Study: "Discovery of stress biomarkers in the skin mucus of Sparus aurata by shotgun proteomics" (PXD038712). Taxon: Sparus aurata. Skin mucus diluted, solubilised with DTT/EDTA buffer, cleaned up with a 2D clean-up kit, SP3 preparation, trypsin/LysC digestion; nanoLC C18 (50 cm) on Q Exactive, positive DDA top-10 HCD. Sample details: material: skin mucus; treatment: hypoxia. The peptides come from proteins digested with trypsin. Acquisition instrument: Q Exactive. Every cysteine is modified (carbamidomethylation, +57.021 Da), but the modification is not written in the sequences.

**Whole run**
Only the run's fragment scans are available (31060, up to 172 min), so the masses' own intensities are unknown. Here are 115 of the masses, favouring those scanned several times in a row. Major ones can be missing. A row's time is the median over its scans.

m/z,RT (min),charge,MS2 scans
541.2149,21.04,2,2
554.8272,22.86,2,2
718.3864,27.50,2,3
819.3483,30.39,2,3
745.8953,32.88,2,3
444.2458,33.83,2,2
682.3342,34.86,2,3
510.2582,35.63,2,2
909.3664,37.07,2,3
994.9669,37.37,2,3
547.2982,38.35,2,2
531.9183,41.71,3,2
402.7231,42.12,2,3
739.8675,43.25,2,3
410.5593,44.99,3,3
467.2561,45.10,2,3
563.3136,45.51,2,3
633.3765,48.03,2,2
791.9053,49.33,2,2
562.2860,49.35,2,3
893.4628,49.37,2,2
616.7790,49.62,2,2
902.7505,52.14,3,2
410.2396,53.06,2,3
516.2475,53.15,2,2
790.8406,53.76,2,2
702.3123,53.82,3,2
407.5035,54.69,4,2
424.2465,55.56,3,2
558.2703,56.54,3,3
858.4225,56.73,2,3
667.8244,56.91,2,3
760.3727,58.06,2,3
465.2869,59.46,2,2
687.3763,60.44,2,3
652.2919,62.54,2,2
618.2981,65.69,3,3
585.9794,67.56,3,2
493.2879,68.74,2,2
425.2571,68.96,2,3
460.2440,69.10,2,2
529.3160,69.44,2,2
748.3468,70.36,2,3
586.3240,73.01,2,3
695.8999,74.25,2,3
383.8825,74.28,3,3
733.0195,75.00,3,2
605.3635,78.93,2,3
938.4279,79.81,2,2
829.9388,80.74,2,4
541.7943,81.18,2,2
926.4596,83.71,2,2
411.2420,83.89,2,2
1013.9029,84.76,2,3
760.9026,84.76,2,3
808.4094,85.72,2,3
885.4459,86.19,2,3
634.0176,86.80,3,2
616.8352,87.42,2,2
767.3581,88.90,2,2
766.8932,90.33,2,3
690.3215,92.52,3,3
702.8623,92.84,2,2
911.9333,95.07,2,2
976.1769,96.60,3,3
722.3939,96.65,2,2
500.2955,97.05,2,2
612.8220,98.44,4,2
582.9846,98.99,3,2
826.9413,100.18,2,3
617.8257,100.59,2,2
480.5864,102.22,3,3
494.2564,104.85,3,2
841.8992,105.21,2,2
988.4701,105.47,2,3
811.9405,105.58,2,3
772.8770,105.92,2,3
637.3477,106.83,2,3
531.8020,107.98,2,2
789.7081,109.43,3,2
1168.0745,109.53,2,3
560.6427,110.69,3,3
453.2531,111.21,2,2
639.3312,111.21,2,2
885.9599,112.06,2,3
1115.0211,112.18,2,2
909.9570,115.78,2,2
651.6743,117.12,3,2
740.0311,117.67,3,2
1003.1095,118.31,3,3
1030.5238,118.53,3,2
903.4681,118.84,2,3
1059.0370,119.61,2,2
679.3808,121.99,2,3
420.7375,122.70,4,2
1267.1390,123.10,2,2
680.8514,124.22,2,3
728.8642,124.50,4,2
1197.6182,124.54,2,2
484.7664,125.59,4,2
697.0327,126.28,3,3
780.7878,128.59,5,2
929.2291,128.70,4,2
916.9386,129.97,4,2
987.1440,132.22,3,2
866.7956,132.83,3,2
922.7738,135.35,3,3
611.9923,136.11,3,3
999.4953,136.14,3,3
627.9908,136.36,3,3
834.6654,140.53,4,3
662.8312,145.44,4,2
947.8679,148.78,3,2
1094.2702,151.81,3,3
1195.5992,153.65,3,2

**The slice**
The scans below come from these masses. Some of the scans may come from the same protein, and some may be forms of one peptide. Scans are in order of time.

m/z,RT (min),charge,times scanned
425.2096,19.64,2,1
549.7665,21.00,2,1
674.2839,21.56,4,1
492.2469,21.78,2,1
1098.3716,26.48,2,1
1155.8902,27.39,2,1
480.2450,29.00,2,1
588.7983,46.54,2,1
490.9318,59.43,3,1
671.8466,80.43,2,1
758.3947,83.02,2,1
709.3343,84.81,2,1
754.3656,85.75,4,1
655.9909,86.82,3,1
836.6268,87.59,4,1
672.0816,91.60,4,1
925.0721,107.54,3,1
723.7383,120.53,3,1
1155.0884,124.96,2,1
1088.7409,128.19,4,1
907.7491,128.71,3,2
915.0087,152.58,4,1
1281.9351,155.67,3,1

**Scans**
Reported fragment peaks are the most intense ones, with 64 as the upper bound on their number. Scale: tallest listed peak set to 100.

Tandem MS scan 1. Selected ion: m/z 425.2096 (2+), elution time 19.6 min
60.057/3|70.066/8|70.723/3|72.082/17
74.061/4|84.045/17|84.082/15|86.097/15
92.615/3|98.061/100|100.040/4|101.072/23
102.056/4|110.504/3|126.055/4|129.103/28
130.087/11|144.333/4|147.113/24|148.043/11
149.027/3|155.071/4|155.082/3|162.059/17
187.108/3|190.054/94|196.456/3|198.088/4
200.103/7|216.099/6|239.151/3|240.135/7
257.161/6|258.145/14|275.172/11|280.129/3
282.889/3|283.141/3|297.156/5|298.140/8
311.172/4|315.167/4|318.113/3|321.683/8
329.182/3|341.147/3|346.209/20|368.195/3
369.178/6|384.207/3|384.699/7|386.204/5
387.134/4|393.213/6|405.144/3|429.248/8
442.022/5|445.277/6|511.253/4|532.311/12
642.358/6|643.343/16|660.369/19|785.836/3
First choice: (ac)-M(ox)QSVAQK, 0.99
Source protein: Synaptophysin like 2 (SYPL2, A0A671TK32)
Marked peaks:
ion	m/z
y1	147.113
y2	275.172
y3	346.209
y4	445.277
y5	532.311
y6	660.369
b1	190.054
b2	318.113
b3	405.144
y1-H2O	129.103
y1-NH3	130.087
y2-H2O	257.161
y2-NH3	258.145
y3-NH3	329.182
y6-H2O	642.358
y6-NH3	643.343
y6-H2O++	321.683
b3-CH4SO	341.147
b3-H2O	387.134
b5-CH4SO	511.253
a1	162.059
precursor-CH4SO++	393.213
internal-SV	187.108
internal-QS-H2O	198.088
internal-AQ	200.103
internal-QS	216.099
internal-QSV-H2O	297.156
internal-QSV	315.167
internal-QSVA	386.204
imm V	72.082
imm Q-NH3	84.045
imm K-NH3	84.082
imm Q	101.072

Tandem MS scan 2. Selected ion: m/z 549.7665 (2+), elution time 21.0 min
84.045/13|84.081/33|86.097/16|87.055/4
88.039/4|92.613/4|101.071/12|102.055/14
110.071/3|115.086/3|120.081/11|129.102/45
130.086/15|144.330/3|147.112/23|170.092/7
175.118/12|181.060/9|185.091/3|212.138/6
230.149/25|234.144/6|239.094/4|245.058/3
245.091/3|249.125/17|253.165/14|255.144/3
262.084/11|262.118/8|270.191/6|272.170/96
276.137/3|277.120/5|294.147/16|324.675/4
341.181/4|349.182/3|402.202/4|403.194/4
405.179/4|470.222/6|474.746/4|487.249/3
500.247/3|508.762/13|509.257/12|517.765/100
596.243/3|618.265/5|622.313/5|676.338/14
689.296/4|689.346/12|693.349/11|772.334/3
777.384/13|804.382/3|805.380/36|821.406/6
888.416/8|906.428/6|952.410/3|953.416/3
First choice: IRYDQEM(ox)K, 0.99
Source protein: High mobility group protein B2 (HMGB2, A0A671UQI4)
Marked peaks:
ion	m/z
y1	147.112
y2	294.147
b2	270.191
b5	676.338
b6	805.380
b6++	403.194
b7	952.410
y1-H2O	129.102
y1-NH3	130.086
y2-CH4SO	230.149
y2-H2O	276.137
y2-NH3	277.120
y3-H2O	405.179
y4-CH4SO	487.249
b2-NH3	253.165
b7-CH4SO	888.416
a6	777.384
precursor-CH4SO++	517.765
imm E-H2O	84.045
imm K-NH3	84.081
imm L/I	86.097
imm D	88.039
imm Q	101.071
imm E	102.055
b7 iso1	953.416

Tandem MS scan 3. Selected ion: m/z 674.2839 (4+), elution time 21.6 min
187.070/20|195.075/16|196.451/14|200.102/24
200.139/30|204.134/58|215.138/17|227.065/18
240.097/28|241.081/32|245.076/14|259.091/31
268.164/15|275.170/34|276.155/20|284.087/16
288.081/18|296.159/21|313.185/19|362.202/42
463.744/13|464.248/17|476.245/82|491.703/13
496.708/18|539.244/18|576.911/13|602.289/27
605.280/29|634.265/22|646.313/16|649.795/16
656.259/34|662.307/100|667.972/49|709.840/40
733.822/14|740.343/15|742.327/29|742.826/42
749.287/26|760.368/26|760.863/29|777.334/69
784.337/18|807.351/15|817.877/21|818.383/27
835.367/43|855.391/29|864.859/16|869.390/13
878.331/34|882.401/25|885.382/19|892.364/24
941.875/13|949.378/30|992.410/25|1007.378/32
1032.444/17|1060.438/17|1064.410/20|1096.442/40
First choice: QAIEDKEKEEDGEEDGDDGENSAGK, 0.99
Source protein: Methionine aminopeptidase 2 (METAP2, A0A671WX45)
Marked peaks:
ion	m/z
y2	204.134
y3	275.170
y4	362.202
y5	476.245
y6	605.280
y7	662.307
y8	777.334
y9	892.364
y10	949.378
y11	1064.410
b2	200.102
b3	313.185
b3-NH3	296.159
b5-H2O	539.244
b13-H2O++	742.327
b13-NH3++	742.826
b15-NH3++	864.859
internal-GE	187.070
internal-ED-H2O	227.065
internal-EE-H2O	241.081
internal-ED	245.076
internal-EE	259.091
internal-DGD	288.081

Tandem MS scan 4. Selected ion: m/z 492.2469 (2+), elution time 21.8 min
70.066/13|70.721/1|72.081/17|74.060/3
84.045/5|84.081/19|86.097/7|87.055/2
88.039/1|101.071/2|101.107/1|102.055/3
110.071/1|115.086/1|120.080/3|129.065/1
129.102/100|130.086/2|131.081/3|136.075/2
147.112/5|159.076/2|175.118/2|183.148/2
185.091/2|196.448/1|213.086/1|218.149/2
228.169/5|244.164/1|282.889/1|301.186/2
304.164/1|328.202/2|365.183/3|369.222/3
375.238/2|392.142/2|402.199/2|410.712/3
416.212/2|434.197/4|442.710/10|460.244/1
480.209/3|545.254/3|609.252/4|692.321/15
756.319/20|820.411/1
First choice: VKFEDM(ox)AK, 0.99
Source protein: High mobility group protein B2 (HMGB2, A0A671UQI4)
Marked peaks:
ion	m/z
y1	147.112
y2	218.149
y3	365.183
y4	480.209
y5	609.252
y6	756.319
y7++	442.710
b2	228.169
b3	375.238
y1-H2O	129.102
y1-NH3	130.086
y3-CH4SO	301.186
y4-CH4SO	416.212
y5-CH4SO	545.254
y6-CH4SO	692.321
y7-CH4SO	820.411
y7-CH4SO++	410.712
y7-NH3++	434.197
precursor-CH4SO++	460.244
internal-FED	392.142
imm V	72.081
imm E-H2O	84.045
imm K-NH3	84.081
imm D	88.039
imm K	101.107
imm E	102.055
imm F	120.080

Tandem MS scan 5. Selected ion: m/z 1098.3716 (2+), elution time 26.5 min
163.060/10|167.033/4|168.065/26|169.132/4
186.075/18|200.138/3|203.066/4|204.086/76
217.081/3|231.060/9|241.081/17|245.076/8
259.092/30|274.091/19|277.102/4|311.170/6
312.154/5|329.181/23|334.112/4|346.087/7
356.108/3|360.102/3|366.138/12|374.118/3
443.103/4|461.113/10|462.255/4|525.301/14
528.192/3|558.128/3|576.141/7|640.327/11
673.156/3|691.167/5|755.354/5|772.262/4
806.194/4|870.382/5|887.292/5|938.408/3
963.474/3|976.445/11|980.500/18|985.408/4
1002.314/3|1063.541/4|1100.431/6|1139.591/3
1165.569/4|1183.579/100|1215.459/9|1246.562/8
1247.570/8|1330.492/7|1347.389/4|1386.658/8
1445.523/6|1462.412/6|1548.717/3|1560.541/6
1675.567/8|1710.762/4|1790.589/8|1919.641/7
First choice: KAEPVDDDDDDDDDDDEEE, 0.99
Source protein: High mobility group protein B2 (HMGB2, A0A671UQI4)
Marked peaks:
ion	m/z
y2	277.102
b2	200.138
b3	329.181
b5	525.301
b6	640.327
b7	755.354
b8	870.382
b9	985.408
b10	1100.431
b11	1215.459
b12	1330.492
b13	1445.523
b14	1560.541
b15	1675.567
b16	1790.589
b17	1919.641
y2-H2O	259.092
b3-H2O	311.170
b3-NH3	312.154
b14-NH3++	772.262
b16-NH3++	887.292
internal-DDD	346.087
internal-DEE-H2O	356.108
internal-DDE	360.102
internal-DEE	374.118
internal-DDDD	461.113

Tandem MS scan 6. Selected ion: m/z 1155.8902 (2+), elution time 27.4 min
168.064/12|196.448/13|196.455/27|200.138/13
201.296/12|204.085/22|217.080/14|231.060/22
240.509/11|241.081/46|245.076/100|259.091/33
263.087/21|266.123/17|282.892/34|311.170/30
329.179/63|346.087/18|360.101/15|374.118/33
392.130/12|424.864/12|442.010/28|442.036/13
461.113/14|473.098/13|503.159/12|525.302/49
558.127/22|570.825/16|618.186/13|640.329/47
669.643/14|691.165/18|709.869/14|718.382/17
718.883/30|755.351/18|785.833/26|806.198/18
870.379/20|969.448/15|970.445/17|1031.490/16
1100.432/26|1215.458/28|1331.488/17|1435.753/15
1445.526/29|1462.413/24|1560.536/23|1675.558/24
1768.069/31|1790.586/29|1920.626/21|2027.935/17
Compared with scan 5, the neutral mass is about 115.04 Da heavier. The peaks in common include that scan's b7, b8, b10, b11, b13, b14, b15 and b16. Shifted by that mass: scan 5's y2 to 392.130 (y3 here).
First choice: KAEPVDDDDDDDDDDDEEED, 0.99
Source protein: High mobility group protein B2 (HMGB2, A0A671UQI4)
Marked peaks:
ion	m/z
y2	263.087
y3	392.130
b2	200.138
b3	329.179
b5	525.302
b6	640.329
b7	755.351
b8	870.379
b10	1100.432
b11	1215.458
b13	1445.526
b14	1560.536
b15	1675.558
b16	1790.586
y2-H2O	245.076
y3-H2O	374.118
y4-H2O	503.159
y5-H2O	618.186
b3-H2O	311.170
internal-DD	231.060
internal-EE-H2O	241.081
internal-EE	259.091
internal-DDD	346.087
internal-DDE	360.101
internal-DDDD	461.113

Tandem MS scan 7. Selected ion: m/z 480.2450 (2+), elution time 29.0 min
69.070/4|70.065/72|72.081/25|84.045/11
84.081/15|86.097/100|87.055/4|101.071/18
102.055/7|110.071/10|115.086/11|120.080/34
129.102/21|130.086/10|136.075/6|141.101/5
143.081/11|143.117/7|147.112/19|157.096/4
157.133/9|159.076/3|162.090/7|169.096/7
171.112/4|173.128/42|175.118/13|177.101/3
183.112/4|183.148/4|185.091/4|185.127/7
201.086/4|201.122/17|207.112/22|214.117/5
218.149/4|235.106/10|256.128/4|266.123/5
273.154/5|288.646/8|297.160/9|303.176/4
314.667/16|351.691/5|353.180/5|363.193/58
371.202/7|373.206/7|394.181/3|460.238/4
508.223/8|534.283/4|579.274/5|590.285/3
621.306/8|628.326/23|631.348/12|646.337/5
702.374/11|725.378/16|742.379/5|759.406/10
First choice: FSPPASPEK, 0.99
Source protein: Pseudouridine-5'-phosphatase (PUDP, A0A671YEZ5)
Marked peaks:
ion	m/z
y1	147.112
y3	373.206
y4	460.238
y6	628.326
y6++	314.667
y7	725.378
y7++	363.193
b2	235.106
y1-H2O	129.102
y1-NH3	130.086
a2	207.112
internal-PAS	256.128
internal-SPPA	353.180
internal-PPASPE	579.274
imm P	70.065
imm E-H2O	84.045
imm K-NH3	84.081
imm E	102.055
imm F	120.080
Probable second peptide in the scan: GAHQNIIPASTGAAK, charge 3, m/z 479.26; its peaks: y2 218.149, b3 266.123, b4 394.181, b5 508.223, y6 534.283, b6 621.306, y8 702.374

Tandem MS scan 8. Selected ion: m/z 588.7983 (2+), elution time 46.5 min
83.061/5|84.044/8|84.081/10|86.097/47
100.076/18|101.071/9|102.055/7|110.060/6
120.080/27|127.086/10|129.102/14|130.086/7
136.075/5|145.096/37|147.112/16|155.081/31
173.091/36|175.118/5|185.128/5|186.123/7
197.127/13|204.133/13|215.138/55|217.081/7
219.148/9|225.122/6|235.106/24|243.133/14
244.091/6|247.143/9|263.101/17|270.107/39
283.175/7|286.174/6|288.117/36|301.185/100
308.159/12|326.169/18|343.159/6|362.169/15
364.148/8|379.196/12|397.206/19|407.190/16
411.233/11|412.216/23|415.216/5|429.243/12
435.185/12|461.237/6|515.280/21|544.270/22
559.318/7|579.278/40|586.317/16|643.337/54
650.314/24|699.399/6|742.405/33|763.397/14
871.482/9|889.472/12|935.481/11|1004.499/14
First choice: ATDFVVDQPGK, 0.99
Source protein: Isocitrate dehydrogenase [NADP] (IDH2, A0A671XGY4)
Marked peaks:
ion	m/z
y1	147.112
y2	204.133
y3	301.185
y4	429.243
y5	544.270
y6	643.337
y7	742.405
y8	889.472
y9	1004.499
b2	173.091
b3	288.117
b4	435.185
y1-H2O	129.102
y1-NH3	130.086
y2-H2O	186.123
y3-H2O	283.175
y4-H2O	411.233
y4-NH3	412.216
b2-H2O	155.081
b3-H2O	270.107
a2	145.096
a4	407.190
internal-TD	217.081
internal-FV-CO	219.148
internal-DF-CO	235.106
internal-DQ	244.091
internal-FV	247.143
internal-DF	263.101
internal-VDQ	343.159
internal-DFV	362.169
internal-TDF	364.148
internal-DFVV	461.237
imm Q-NH3	84.044
imm K-NH3	84.081
imm Q	101.071
imm F	120.080
Probable second peptide in the scan: EITALAPSTM(ox)K, charge 2, m/z 589.31; its peaks: b2 243.133, b4 415.216, y5 579.278, y6 650.314, y7 763.397, y9 935.481

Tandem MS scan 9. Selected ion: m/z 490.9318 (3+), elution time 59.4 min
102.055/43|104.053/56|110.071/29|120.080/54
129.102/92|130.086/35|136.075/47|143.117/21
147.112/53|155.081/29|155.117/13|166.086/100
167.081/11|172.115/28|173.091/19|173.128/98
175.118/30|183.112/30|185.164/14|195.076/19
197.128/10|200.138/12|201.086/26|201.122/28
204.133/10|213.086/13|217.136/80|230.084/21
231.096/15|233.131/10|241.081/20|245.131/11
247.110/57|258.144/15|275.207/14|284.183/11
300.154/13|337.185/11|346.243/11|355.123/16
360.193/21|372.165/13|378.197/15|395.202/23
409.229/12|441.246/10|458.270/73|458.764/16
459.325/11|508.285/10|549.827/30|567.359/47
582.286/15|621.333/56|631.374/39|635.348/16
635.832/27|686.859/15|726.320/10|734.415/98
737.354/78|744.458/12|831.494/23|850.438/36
First choice: EENPGISIGDIAKK, 0.99
Source protein: High mobility group protein B2 (HMGB2, A0A671UQI4)
Marked peaks:
ion	m/z
y1	147.112
y2	275.207
y3	346.243
y4	459.325
y6	631.374
y7	744.458
y8	831.494
y11++	549.827
y1-H2O	129.102
y1-NH3	130.086
b2-H2O	241.081
b3-H2O	355.123
a1	102.055
a2	231.096

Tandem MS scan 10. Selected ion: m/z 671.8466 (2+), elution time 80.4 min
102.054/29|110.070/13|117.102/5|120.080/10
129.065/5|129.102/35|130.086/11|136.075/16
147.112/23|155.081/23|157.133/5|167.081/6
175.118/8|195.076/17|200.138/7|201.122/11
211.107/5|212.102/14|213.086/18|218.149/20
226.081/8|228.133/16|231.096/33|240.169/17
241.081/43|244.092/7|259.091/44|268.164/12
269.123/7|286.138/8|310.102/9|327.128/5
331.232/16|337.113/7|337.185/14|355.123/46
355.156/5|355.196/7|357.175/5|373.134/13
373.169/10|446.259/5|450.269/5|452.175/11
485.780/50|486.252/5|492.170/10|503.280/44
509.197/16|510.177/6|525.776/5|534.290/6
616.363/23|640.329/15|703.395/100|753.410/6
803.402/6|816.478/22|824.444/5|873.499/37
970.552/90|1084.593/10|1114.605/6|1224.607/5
Relative to scan 9, this peptide measures about 128.09 Da lighter. Shared peaks include scan 9's y1. Shifted by that mass: scan 9's y3 to 218.149 (y2 here), y4 to 331.232 (y3 here), y6 to 503.280 (y5 here), y7 to 616.363 (y6 here), y8 to 703.395 (y7 here).
First choice: EENPGISIGDIAK, 0.99
Source protein: High mobility group protein B2 (HMGB2, A0A671UQI4)
Marked peaks:
ion	m/z
y1	147.112
y2	218.149
y3	331.232
y4	446.259
y5	503.280
y6	616.363
y7	703.395
y8	816.478
y9	873.499
y10	970.552
y10++	485.780
y11	1084.593
b2	259.091
b3	373.134
y1-H2O	129.102
y1-NH3	130.086
y2-H2O	200.138
y2-NH3	201.122
y5-NH3	486.252
y11-NH3++	534.290
b2-H2O	241.081
b3-H2O	355.123
b4-H2O	452.175
b5-H2O	509.197
b5-NH3	510.177
a1	102.054
a2	231.096
internal-PG	155.081
internal-NP	212.102
internal-EN-H2O	226.081
internal-EN	244.092
internal-PGI	268.164
internal-NPG	269.123
internal-IGD	286.138
internal-PGIS	355.196
internal-GDIA	357.175
internal-SIGD	373.169

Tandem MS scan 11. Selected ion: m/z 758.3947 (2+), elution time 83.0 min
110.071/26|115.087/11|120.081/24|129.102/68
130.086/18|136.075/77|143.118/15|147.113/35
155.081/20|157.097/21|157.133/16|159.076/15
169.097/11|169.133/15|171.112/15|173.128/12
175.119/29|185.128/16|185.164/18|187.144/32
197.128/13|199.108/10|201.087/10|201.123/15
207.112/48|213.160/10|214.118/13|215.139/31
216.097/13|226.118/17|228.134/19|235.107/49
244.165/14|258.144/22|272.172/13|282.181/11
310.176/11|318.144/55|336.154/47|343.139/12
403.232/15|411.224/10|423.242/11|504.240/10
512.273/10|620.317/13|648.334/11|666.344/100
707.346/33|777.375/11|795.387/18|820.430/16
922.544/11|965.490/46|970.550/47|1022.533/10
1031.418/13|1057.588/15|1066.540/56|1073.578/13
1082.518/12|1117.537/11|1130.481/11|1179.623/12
First choice: AYTITGLEPGTTYK via the M+1 peak, 0.99
Source protein: Fibronectin (FN1, A0A671V8G0)
Marked peaks:
ion	m/z
y1	147.113
y2	310.176
y3	411.224
y4	512.273
y6	666.344
y7	795.387
y9	965.490
y10	1066.540
y11	1179.623
b2	235.107
b3	336.154
y1-H2O	129.102
y1-NH3	130.086
y6-H2O	648.334
y7-H2O	777.375
b3-H2O	318.144
a2	207.112
internal-GL-CO	143.118
internal-PG	155.081
internal-TG	159.076
internal-GL	171.112
internal-TI-CO	187.144
internal-TI-H2O	197.128
internal-TI	215.139
imm Y	136.075

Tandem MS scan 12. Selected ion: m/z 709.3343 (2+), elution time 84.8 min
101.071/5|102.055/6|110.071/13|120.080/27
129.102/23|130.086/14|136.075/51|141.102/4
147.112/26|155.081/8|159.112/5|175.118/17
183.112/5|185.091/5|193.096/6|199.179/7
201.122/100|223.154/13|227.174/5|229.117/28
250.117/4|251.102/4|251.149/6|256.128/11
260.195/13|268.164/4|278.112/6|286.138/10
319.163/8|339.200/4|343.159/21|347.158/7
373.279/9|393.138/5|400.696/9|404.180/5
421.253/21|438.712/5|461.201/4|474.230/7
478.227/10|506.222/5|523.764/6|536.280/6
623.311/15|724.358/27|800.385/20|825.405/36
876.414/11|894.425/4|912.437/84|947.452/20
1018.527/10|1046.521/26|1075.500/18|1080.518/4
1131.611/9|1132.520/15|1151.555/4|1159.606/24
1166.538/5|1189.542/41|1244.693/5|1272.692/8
First choice: DLGGYSTTSDFVR, 0.99
Source protein: Isocitrate dehydrogenase [NAD] subunit, mitochondrial (IDH3B, A0A671UD41)
Marked peaks:
ion	m/z
y1	175.118
y3	421.253
y4	536.280
y5	623.311
y6	724.358
y7	825.405
y8	912.437
y9	1075.500
y10	1132.520
y11	1189.542
b2	229.117
b3	286.138
b4	343.159
b5	506.222
y8-H2O	894.425
a2	201.122
a5	478.227
internal-YS	251.102
internal-GGY	278.112
imm F	120.080
imm Y	136.075
Probable second peptide in the scan: RATVENEFVLLK, charge 2, m/z 709.90; its peaks: y1 147.112, y2 260.195, y3 373.279, b7 800.385, b8 947.452, b9 1046.521, b10 1159.606, b11 1272.692

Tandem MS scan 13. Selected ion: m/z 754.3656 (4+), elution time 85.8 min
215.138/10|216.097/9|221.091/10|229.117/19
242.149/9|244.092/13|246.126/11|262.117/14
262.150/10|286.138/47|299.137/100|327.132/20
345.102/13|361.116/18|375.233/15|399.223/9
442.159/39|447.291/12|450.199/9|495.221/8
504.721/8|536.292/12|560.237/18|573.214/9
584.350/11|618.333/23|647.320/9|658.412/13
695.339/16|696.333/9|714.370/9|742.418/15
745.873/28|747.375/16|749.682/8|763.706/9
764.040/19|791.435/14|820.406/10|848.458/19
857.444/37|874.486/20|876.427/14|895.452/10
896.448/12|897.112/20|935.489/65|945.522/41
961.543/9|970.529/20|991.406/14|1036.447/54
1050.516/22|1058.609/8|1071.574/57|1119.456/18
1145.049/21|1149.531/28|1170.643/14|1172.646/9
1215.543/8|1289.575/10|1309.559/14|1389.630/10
First choice: YYDLGLPYRDQTDDQVTIDSAHATKK via the M+1 peak, 0.80; YYDLGLPYRDQ(deam)TDDQVTIDSAHATKK, 0.05; YYDLGLPYRDQTDDQ(deam)VTIDSAHATKK, 0.05
Source protein: Isocitrate dehydrogenase [NADP] (IDH2, A0A671XGY4)
Marked peaks for the leading candidate:
ion	m/z
y4	447.291
y5	584.350
y7	742.418
y8	857.444
y9	970.529
y10	1071.574
y10++	536.292
y11	1170.643
y20++	1145.049
y20+++	763.706
y22+++	820.406
y24+++	896.448
b2	327.132
b3	442.159
b21++	1215.543
a2	299.137
internal-DLG	286.138
internal-DLGL	399.223
y20+++ iso1	764.040

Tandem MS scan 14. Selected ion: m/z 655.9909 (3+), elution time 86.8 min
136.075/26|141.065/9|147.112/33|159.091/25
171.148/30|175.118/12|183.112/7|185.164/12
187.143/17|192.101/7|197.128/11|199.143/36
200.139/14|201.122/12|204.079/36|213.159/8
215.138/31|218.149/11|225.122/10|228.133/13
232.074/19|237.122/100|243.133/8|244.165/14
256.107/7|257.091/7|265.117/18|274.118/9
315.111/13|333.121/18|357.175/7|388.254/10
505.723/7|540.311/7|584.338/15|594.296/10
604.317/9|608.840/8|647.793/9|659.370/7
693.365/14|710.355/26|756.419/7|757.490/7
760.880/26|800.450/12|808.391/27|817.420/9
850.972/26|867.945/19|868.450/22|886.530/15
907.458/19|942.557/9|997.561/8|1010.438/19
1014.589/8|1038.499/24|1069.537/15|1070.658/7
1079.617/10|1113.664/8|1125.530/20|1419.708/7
First choice: CATITPDEARVEEFSLK, 0.90
Source protein: Isocitrate dehydrogenase [NADP] (IDH2, A0A671XGY4)
Marked peaks:
ion	m/z
y1	147.112
y10++	604.317
y12	1419.708
y12++	710.355
y13++	760.880
y14++	817.420
y15++	867.945
b2	232.074
b3	333.121
b3-H2O	315.111
a2	204.079
y15++ iso1	868.450

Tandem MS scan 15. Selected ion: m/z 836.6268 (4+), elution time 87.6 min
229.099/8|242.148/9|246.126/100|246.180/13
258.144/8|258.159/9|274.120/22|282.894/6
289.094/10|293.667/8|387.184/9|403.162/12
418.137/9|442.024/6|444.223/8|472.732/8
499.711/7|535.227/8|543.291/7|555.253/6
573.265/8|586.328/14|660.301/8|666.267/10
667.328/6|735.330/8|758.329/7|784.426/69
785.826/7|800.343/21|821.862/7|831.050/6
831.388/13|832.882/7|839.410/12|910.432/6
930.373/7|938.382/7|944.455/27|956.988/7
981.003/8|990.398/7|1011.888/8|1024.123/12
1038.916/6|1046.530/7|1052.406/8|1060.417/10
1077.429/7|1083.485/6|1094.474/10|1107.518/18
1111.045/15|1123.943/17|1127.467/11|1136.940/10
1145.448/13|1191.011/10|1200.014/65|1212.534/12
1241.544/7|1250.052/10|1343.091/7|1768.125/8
First choice: CIESGLWVPNSKTDDGDEKEEDATYEEVK, 0.90
Source protein: Hsp90 co-chaperone Cdc37 (CDC37, A0A671V4U5)
Marked peaks:
ion	m/z
y2	246.180
y5	667.328
y7	839.410
y9	1083.485
y10	1212.534
y12++	735.330
y19++	1094.474
y21++	1200.014
y21+++	800.343
y27+++	1024.123
b2	274.120
b3	403.162
b6	660.301
y21-H2O++	1191.011
a2	246.126
internal-SGL	258.144
internal-EKE	387.184
internal-SGLW	444.223

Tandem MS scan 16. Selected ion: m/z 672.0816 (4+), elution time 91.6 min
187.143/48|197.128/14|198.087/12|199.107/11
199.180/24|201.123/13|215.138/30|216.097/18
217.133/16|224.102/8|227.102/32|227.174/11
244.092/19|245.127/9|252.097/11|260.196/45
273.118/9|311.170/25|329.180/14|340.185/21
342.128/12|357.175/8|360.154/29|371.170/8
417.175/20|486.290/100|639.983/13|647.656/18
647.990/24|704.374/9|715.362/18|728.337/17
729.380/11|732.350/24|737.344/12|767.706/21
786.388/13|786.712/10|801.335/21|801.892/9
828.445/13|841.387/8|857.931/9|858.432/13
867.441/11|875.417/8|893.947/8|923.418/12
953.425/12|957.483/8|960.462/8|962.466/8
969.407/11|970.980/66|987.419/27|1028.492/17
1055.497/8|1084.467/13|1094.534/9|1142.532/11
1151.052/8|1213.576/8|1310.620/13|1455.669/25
First choice: ITNGPFDPELYKSEHEVQDPELK, 0.98
Source protein: Proliferation-associated 2G4, a (PA2G4, A0A671WCM6)
Marked peaks:
ion	m/z
y2	260.196
y4	486.290
y6	729.380
y7	828.445
y8	957.483
y9	1094.534
y11	1310.620
y14++	857.931
y16++	970.980
y16+++	647.656
y17++	1028.492
y20+++	786.388
b2	215.138
b3	329.180
y16-NH3++	962.466
b2-H2O	197.128
b3-H2O	311.170
b9-H2O	953.425
a2	187.143
internal-TN-H2O	198.087
internal-PE-CO	199.107
internal-TN	216.097
internal-PF-CO	217.133
internal-PE	227.102
internal-QD	244.092
internal-PF	245.127
internal-TNG	273.118
internal-PEL	340.185
internal-DPE	342.128
internal-EVQ	357.175
internal-PFD	360.154
internal-GPFD	417.175
y16+++ iso1	647.990
y14++ iso1	858.432

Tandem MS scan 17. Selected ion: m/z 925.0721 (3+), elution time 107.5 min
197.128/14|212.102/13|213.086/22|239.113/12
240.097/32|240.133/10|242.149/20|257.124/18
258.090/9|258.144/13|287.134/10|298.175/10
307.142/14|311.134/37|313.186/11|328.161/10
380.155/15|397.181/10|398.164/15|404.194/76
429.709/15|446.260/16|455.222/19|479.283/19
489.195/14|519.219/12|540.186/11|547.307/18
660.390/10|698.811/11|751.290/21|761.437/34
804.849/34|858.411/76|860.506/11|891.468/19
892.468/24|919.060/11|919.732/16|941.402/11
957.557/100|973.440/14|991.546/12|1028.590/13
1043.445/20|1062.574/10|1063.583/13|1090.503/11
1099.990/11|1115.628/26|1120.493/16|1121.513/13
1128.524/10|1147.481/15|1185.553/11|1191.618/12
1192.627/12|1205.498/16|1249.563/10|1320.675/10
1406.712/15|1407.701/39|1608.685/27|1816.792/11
First choice: QQASCLGFSGEPDFEFDPNKDPCK, 0.90
Source protein: Uncharacterized LOC115580777 (LOC115580779, A0A671VUI5)
Marked peaks:
ion	m/z
y2	307.142
y3	404.194
y4	519.219
y7	858.411
y7++	429.709
y8	973.440
y9	1120.493
y10	1249.563
y11++	698.811
y13	1608.685
y13++	804.849
y16++	941.402
y18++	1043.445
y19++	1099.990
b2	257.124
b3	328.161
b2-H2O	239.113
b2-NH3	240.097
b3-NH3	311.134
b4-H2O	397.181
b4-NH3	398.164
b11-H2O	1147.481
precursor-H2O+++	919.060
internal-PN	212.102
internal-PD	213.086
internal-PC	258.090
internal-QAS	287.134
internal-DPNK	455.222
internal-EPDF	489.195
internal-PDFEFD	751.290
Probable second peptide in the scan: GAGETTGVVHFEQESESAPVTLTGEIK, charge 3, m/z 925.12; its peaks: y4 446.260, y5 547.307, y6 660.390, y7 761.437, y8 860.506, y9 957.557, y10 1028.590, y11 1115.628, b12 1185.553, b18 1816.792

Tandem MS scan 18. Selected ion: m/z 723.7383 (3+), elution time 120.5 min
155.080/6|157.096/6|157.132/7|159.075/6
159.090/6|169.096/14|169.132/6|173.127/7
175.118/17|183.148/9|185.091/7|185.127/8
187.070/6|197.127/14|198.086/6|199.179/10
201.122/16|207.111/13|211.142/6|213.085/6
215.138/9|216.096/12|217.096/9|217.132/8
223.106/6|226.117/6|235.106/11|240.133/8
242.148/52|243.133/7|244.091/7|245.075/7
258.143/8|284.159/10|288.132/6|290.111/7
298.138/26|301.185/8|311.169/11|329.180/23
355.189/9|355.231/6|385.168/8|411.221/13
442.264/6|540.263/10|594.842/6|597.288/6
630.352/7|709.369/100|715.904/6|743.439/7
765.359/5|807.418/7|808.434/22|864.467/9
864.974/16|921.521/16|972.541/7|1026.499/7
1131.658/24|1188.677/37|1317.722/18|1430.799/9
First choice: GAILSPAELEGPILVPHTAQR, 0.99
Source protein: Vacuolar protein sorting-associated protein 52 homolog (VPS52, A0A671TJ99)
Marked peaks:
ion	m/z
y1	175.118
y6	709.369
y6++	355.189
y7	808.434
y8	921.521
y10	1131.658
y11	1188.677
y11++	594.842
y12	1317.722
y13	1430.799
y13++	715.904
y16++	864.467
b3	242.148
b4	355.231
b5	442.264
internal-GP	155.080
internal-SP-CO	157.096
internal-AI-CO	157.132
internal-EG-CO	159.075
internal-PA	169.096
internal-VP-CO	169.132
internal-LS-CO	173.127
internal-PI-CO	183.148
internal-SP	185.091
internal-AI	185.127
internal-EG	187.070
internal-VP	197.127
internal-LS	201.122
internal-PI	211.142
internal-EL-CO	215.138
internal-EL	243.133
internal-PAE	298.138
internal-SPAE	385.168
internal-PAEL	411.221
internal-PAELE	540.263
internal-PAELEG	597.288
y16++ iso1	864.974

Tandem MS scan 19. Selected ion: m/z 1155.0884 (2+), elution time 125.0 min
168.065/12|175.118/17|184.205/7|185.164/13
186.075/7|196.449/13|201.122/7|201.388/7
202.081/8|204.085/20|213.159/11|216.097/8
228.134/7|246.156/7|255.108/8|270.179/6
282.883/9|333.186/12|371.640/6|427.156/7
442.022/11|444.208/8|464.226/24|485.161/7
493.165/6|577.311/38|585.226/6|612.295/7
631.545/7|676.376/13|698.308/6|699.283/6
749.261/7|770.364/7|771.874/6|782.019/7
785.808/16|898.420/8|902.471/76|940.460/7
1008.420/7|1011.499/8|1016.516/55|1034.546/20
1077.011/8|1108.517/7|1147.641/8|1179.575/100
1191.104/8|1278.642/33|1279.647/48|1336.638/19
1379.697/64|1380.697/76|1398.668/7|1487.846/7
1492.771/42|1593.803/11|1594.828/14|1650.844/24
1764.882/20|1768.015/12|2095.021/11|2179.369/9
First choice: no confident match

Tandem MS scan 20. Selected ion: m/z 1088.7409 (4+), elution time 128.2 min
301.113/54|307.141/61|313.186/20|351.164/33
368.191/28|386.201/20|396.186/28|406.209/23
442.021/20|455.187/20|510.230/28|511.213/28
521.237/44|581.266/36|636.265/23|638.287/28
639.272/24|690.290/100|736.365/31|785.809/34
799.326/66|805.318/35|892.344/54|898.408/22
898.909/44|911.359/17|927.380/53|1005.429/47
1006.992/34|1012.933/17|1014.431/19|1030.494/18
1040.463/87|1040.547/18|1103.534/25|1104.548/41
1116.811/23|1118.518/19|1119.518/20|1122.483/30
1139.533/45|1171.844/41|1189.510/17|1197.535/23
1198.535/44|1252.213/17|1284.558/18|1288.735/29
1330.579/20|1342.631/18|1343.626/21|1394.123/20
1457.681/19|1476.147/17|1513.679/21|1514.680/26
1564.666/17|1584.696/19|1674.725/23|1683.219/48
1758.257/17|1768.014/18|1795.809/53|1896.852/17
First choice: ENGLNAGLAFPTGCSLNHCAAHYTPNAGDTTVLQYDDVCK, 0.90
Source protein: Methionine aminopeptidase 2 (METAP2, A0A671WX45)
Marked peaks:
ion	m/z
y2	307.141
y3	406.209
y4	521.237
y5	636.265
y6	799.326
y7	927.380
y8	1040.463
y9	1139.533
y13	1513.679
y14	1584.696
y16	1795.809
y16++	898.408
y17	1896.852
y30++	1683.219
y30+++	1122.483
b3	301.113
y7-H2O++	455.187
y30-NH3++	1674.725
b4-H2O	396.186
b5-H2O	510.230
b5-NH3	511.213
b6-H2O	581.266
b7-H2O	638.287
b7-NH3	639.272
internal-AGLA	313.186
y16++ iso1	898.909
y13 iso1	1514.680

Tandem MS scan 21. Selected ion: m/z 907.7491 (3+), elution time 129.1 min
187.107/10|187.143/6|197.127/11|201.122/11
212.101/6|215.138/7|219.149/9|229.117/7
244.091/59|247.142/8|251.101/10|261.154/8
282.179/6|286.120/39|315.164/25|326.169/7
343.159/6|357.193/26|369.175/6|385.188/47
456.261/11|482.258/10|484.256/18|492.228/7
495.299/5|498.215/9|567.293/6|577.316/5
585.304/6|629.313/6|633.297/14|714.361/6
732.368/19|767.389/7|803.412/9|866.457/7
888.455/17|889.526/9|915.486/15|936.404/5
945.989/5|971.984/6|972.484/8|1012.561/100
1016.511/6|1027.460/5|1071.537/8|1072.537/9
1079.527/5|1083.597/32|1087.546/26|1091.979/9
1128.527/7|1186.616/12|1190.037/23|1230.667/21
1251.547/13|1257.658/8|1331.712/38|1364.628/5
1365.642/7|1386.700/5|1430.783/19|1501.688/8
First choice: AGDVPVEFEEFHLSEVQNMASEEK, 0.90
Source protein: Isocitrate dehydrogenase [NAD] subunit, mitochondrial (IDH3B, A0A671UD41)
Marked peaks:
ion	m/z
y4	492.228
y8	936.404
y11	1251.547
y12	1364.628
y13	1501.688
y17++	1027.460
y18++	1091.979
y20++	1190.037
b3	244.091
b4	343.159
a4	315.164
y12 iso1	1365.642

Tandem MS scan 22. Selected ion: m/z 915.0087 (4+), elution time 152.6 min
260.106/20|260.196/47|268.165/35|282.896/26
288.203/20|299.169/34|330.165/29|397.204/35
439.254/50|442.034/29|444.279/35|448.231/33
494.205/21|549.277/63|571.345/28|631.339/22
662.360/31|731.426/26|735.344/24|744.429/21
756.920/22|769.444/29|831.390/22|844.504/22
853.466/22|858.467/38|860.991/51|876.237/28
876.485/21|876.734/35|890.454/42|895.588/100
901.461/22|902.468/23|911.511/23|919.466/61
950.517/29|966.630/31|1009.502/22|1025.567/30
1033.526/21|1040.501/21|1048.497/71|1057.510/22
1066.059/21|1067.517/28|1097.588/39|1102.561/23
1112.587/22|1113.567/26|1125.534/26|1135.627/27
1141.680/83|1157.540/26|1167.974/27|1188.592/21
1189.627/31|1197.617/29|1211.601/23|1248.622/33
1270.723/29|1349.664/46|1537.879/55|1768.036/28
First choice: GVPLLDTLDLTDNKLSELPADVFSHAPLVNLVLK, 0.60
Source protein: LRRCT domain-containing protein (A0A671WBN0), if the peptide is right
Marked peaks:
ion	m/z
y2	260.196
y8	895.588
y9	966.630
y30+++	1097.588
b21-NH3++	1102.561

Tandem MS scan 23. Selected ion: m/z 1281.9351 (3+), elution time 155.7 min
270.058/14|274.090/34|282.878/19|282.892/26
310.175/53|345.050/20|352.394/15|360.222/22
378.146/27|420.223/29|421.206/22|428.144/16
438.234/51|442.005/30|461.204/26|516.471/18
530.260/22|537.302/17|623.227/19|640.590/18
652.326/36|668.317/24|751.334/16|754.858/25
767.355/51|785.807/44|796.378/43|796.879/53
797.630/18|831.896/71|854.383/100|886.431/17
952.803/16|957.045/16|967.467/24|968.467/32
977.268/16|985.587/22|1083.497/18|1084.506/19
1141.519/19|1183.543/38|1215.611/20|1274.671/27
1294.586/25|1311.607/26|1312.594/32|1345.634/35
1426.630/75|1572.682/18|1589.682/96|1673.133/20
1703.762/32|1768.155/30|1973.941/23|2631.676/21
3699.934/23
First choice: unknown

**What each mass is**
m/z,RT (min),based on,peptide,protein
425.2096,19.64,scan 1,(ac)-M(ox)QSVAQK,SYPL2
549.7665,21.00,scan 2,IRYDQEM(ox)K,HMGB2
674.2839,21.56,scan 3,QAIEDKEKEEDGEEDGDDGENSAGK,METAP2
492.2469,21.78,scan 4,VKFEDM(ox)AK,HMGB2
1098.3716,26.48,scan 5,KAEPVDDDDDDDDDDDEEE,HMGB2
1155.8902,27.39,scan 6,KAEPVDDDDDDDDDDDEEED,HMGB2
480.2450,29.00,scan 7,FSPPASPEK,PUDP
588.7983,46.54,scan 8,ATDFVVDQPGK,IDH2
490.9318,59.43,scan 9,EENPGISIGDIAKK,HMGB2
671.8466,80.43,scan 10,EENPGISIGDIAK,HMGB2
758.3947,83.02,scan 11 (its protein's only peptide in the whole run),AYTITGLEPGTTYK via the M+1 peak,FN1 (rests on one peptide)
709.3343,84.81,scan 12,DLGGYSTTSDFVR,IDH3B
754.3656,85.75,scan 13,YYDLGLPYRDQTDDQVTIDSAHATKK via the M+1 peak (uncertain),IDH2
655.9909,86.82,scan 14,CATITPDEARVEEFSLK,IDH2
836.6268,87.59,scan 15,CIESGLWVPNSKTDDGDEKEEDATYEEVK,CDC37
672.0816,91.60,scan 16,ITNGPFDPELYKSEHEVQDPELK,PA2G4
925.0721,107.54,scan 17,QQASCLGFSGEPDFEFDPNKDPCK,Uncharacterized LOC115580777 (A0A671VUI5)
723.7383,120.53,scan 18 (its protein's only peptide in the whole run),GAILSPAELEGPILVPHTAQR,VPS52 (rests on one peptide)
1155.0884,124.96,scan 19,unlabelled,-
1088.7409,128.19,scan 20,ENGLNAGLAFPTGCSLNHCAAHYTPNAGDTTVLQYDDVCK,METAP2
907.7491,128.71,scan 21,AGDVPVEFEEFHLSEVQNMASEEK,IDH3B
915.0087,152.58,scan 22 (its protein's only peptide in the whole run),GVPLLDTLDLTDNKLSELPADVFSHAPLVNLVLK (uncertain),"LRRCT domain-containing protein (A0A671WBN0), if the peptide is right (rests on one peptide)"
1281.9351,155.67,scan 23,unlabelled,-

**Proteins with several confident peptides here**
- Scans 2, 4, 5, 6, 9 and 10: 6 peptides of High mobility group protein B2 (HMGB2, A0A671UQI4). These scans cover residues 57-64, 68-75, 115-128 and 186-205 of its 216 residues.
- Scans 3 and 20: 2 peptides of Methionine aminopeptidase 2 (METAP2, A0A671WX45). These scans cover residues 92-116 and 228-267 of its 496 residues.
- Scans 8, 13 and 14: 3 peptides of Isocitrate dehydrogenase [NADP] (IDH2, A0A671XGY4). These scans cover residues 81-106, 113-129 and 181-191 of its 451 residues.
- Scans 12 and 21: 2 peptides of Isocitrate dehydrogenase [NAD] subunit, mitochondrial (IDH3B, A0A671UD41). These scans cover residues 77-100 and 366-378 of its 390 residues.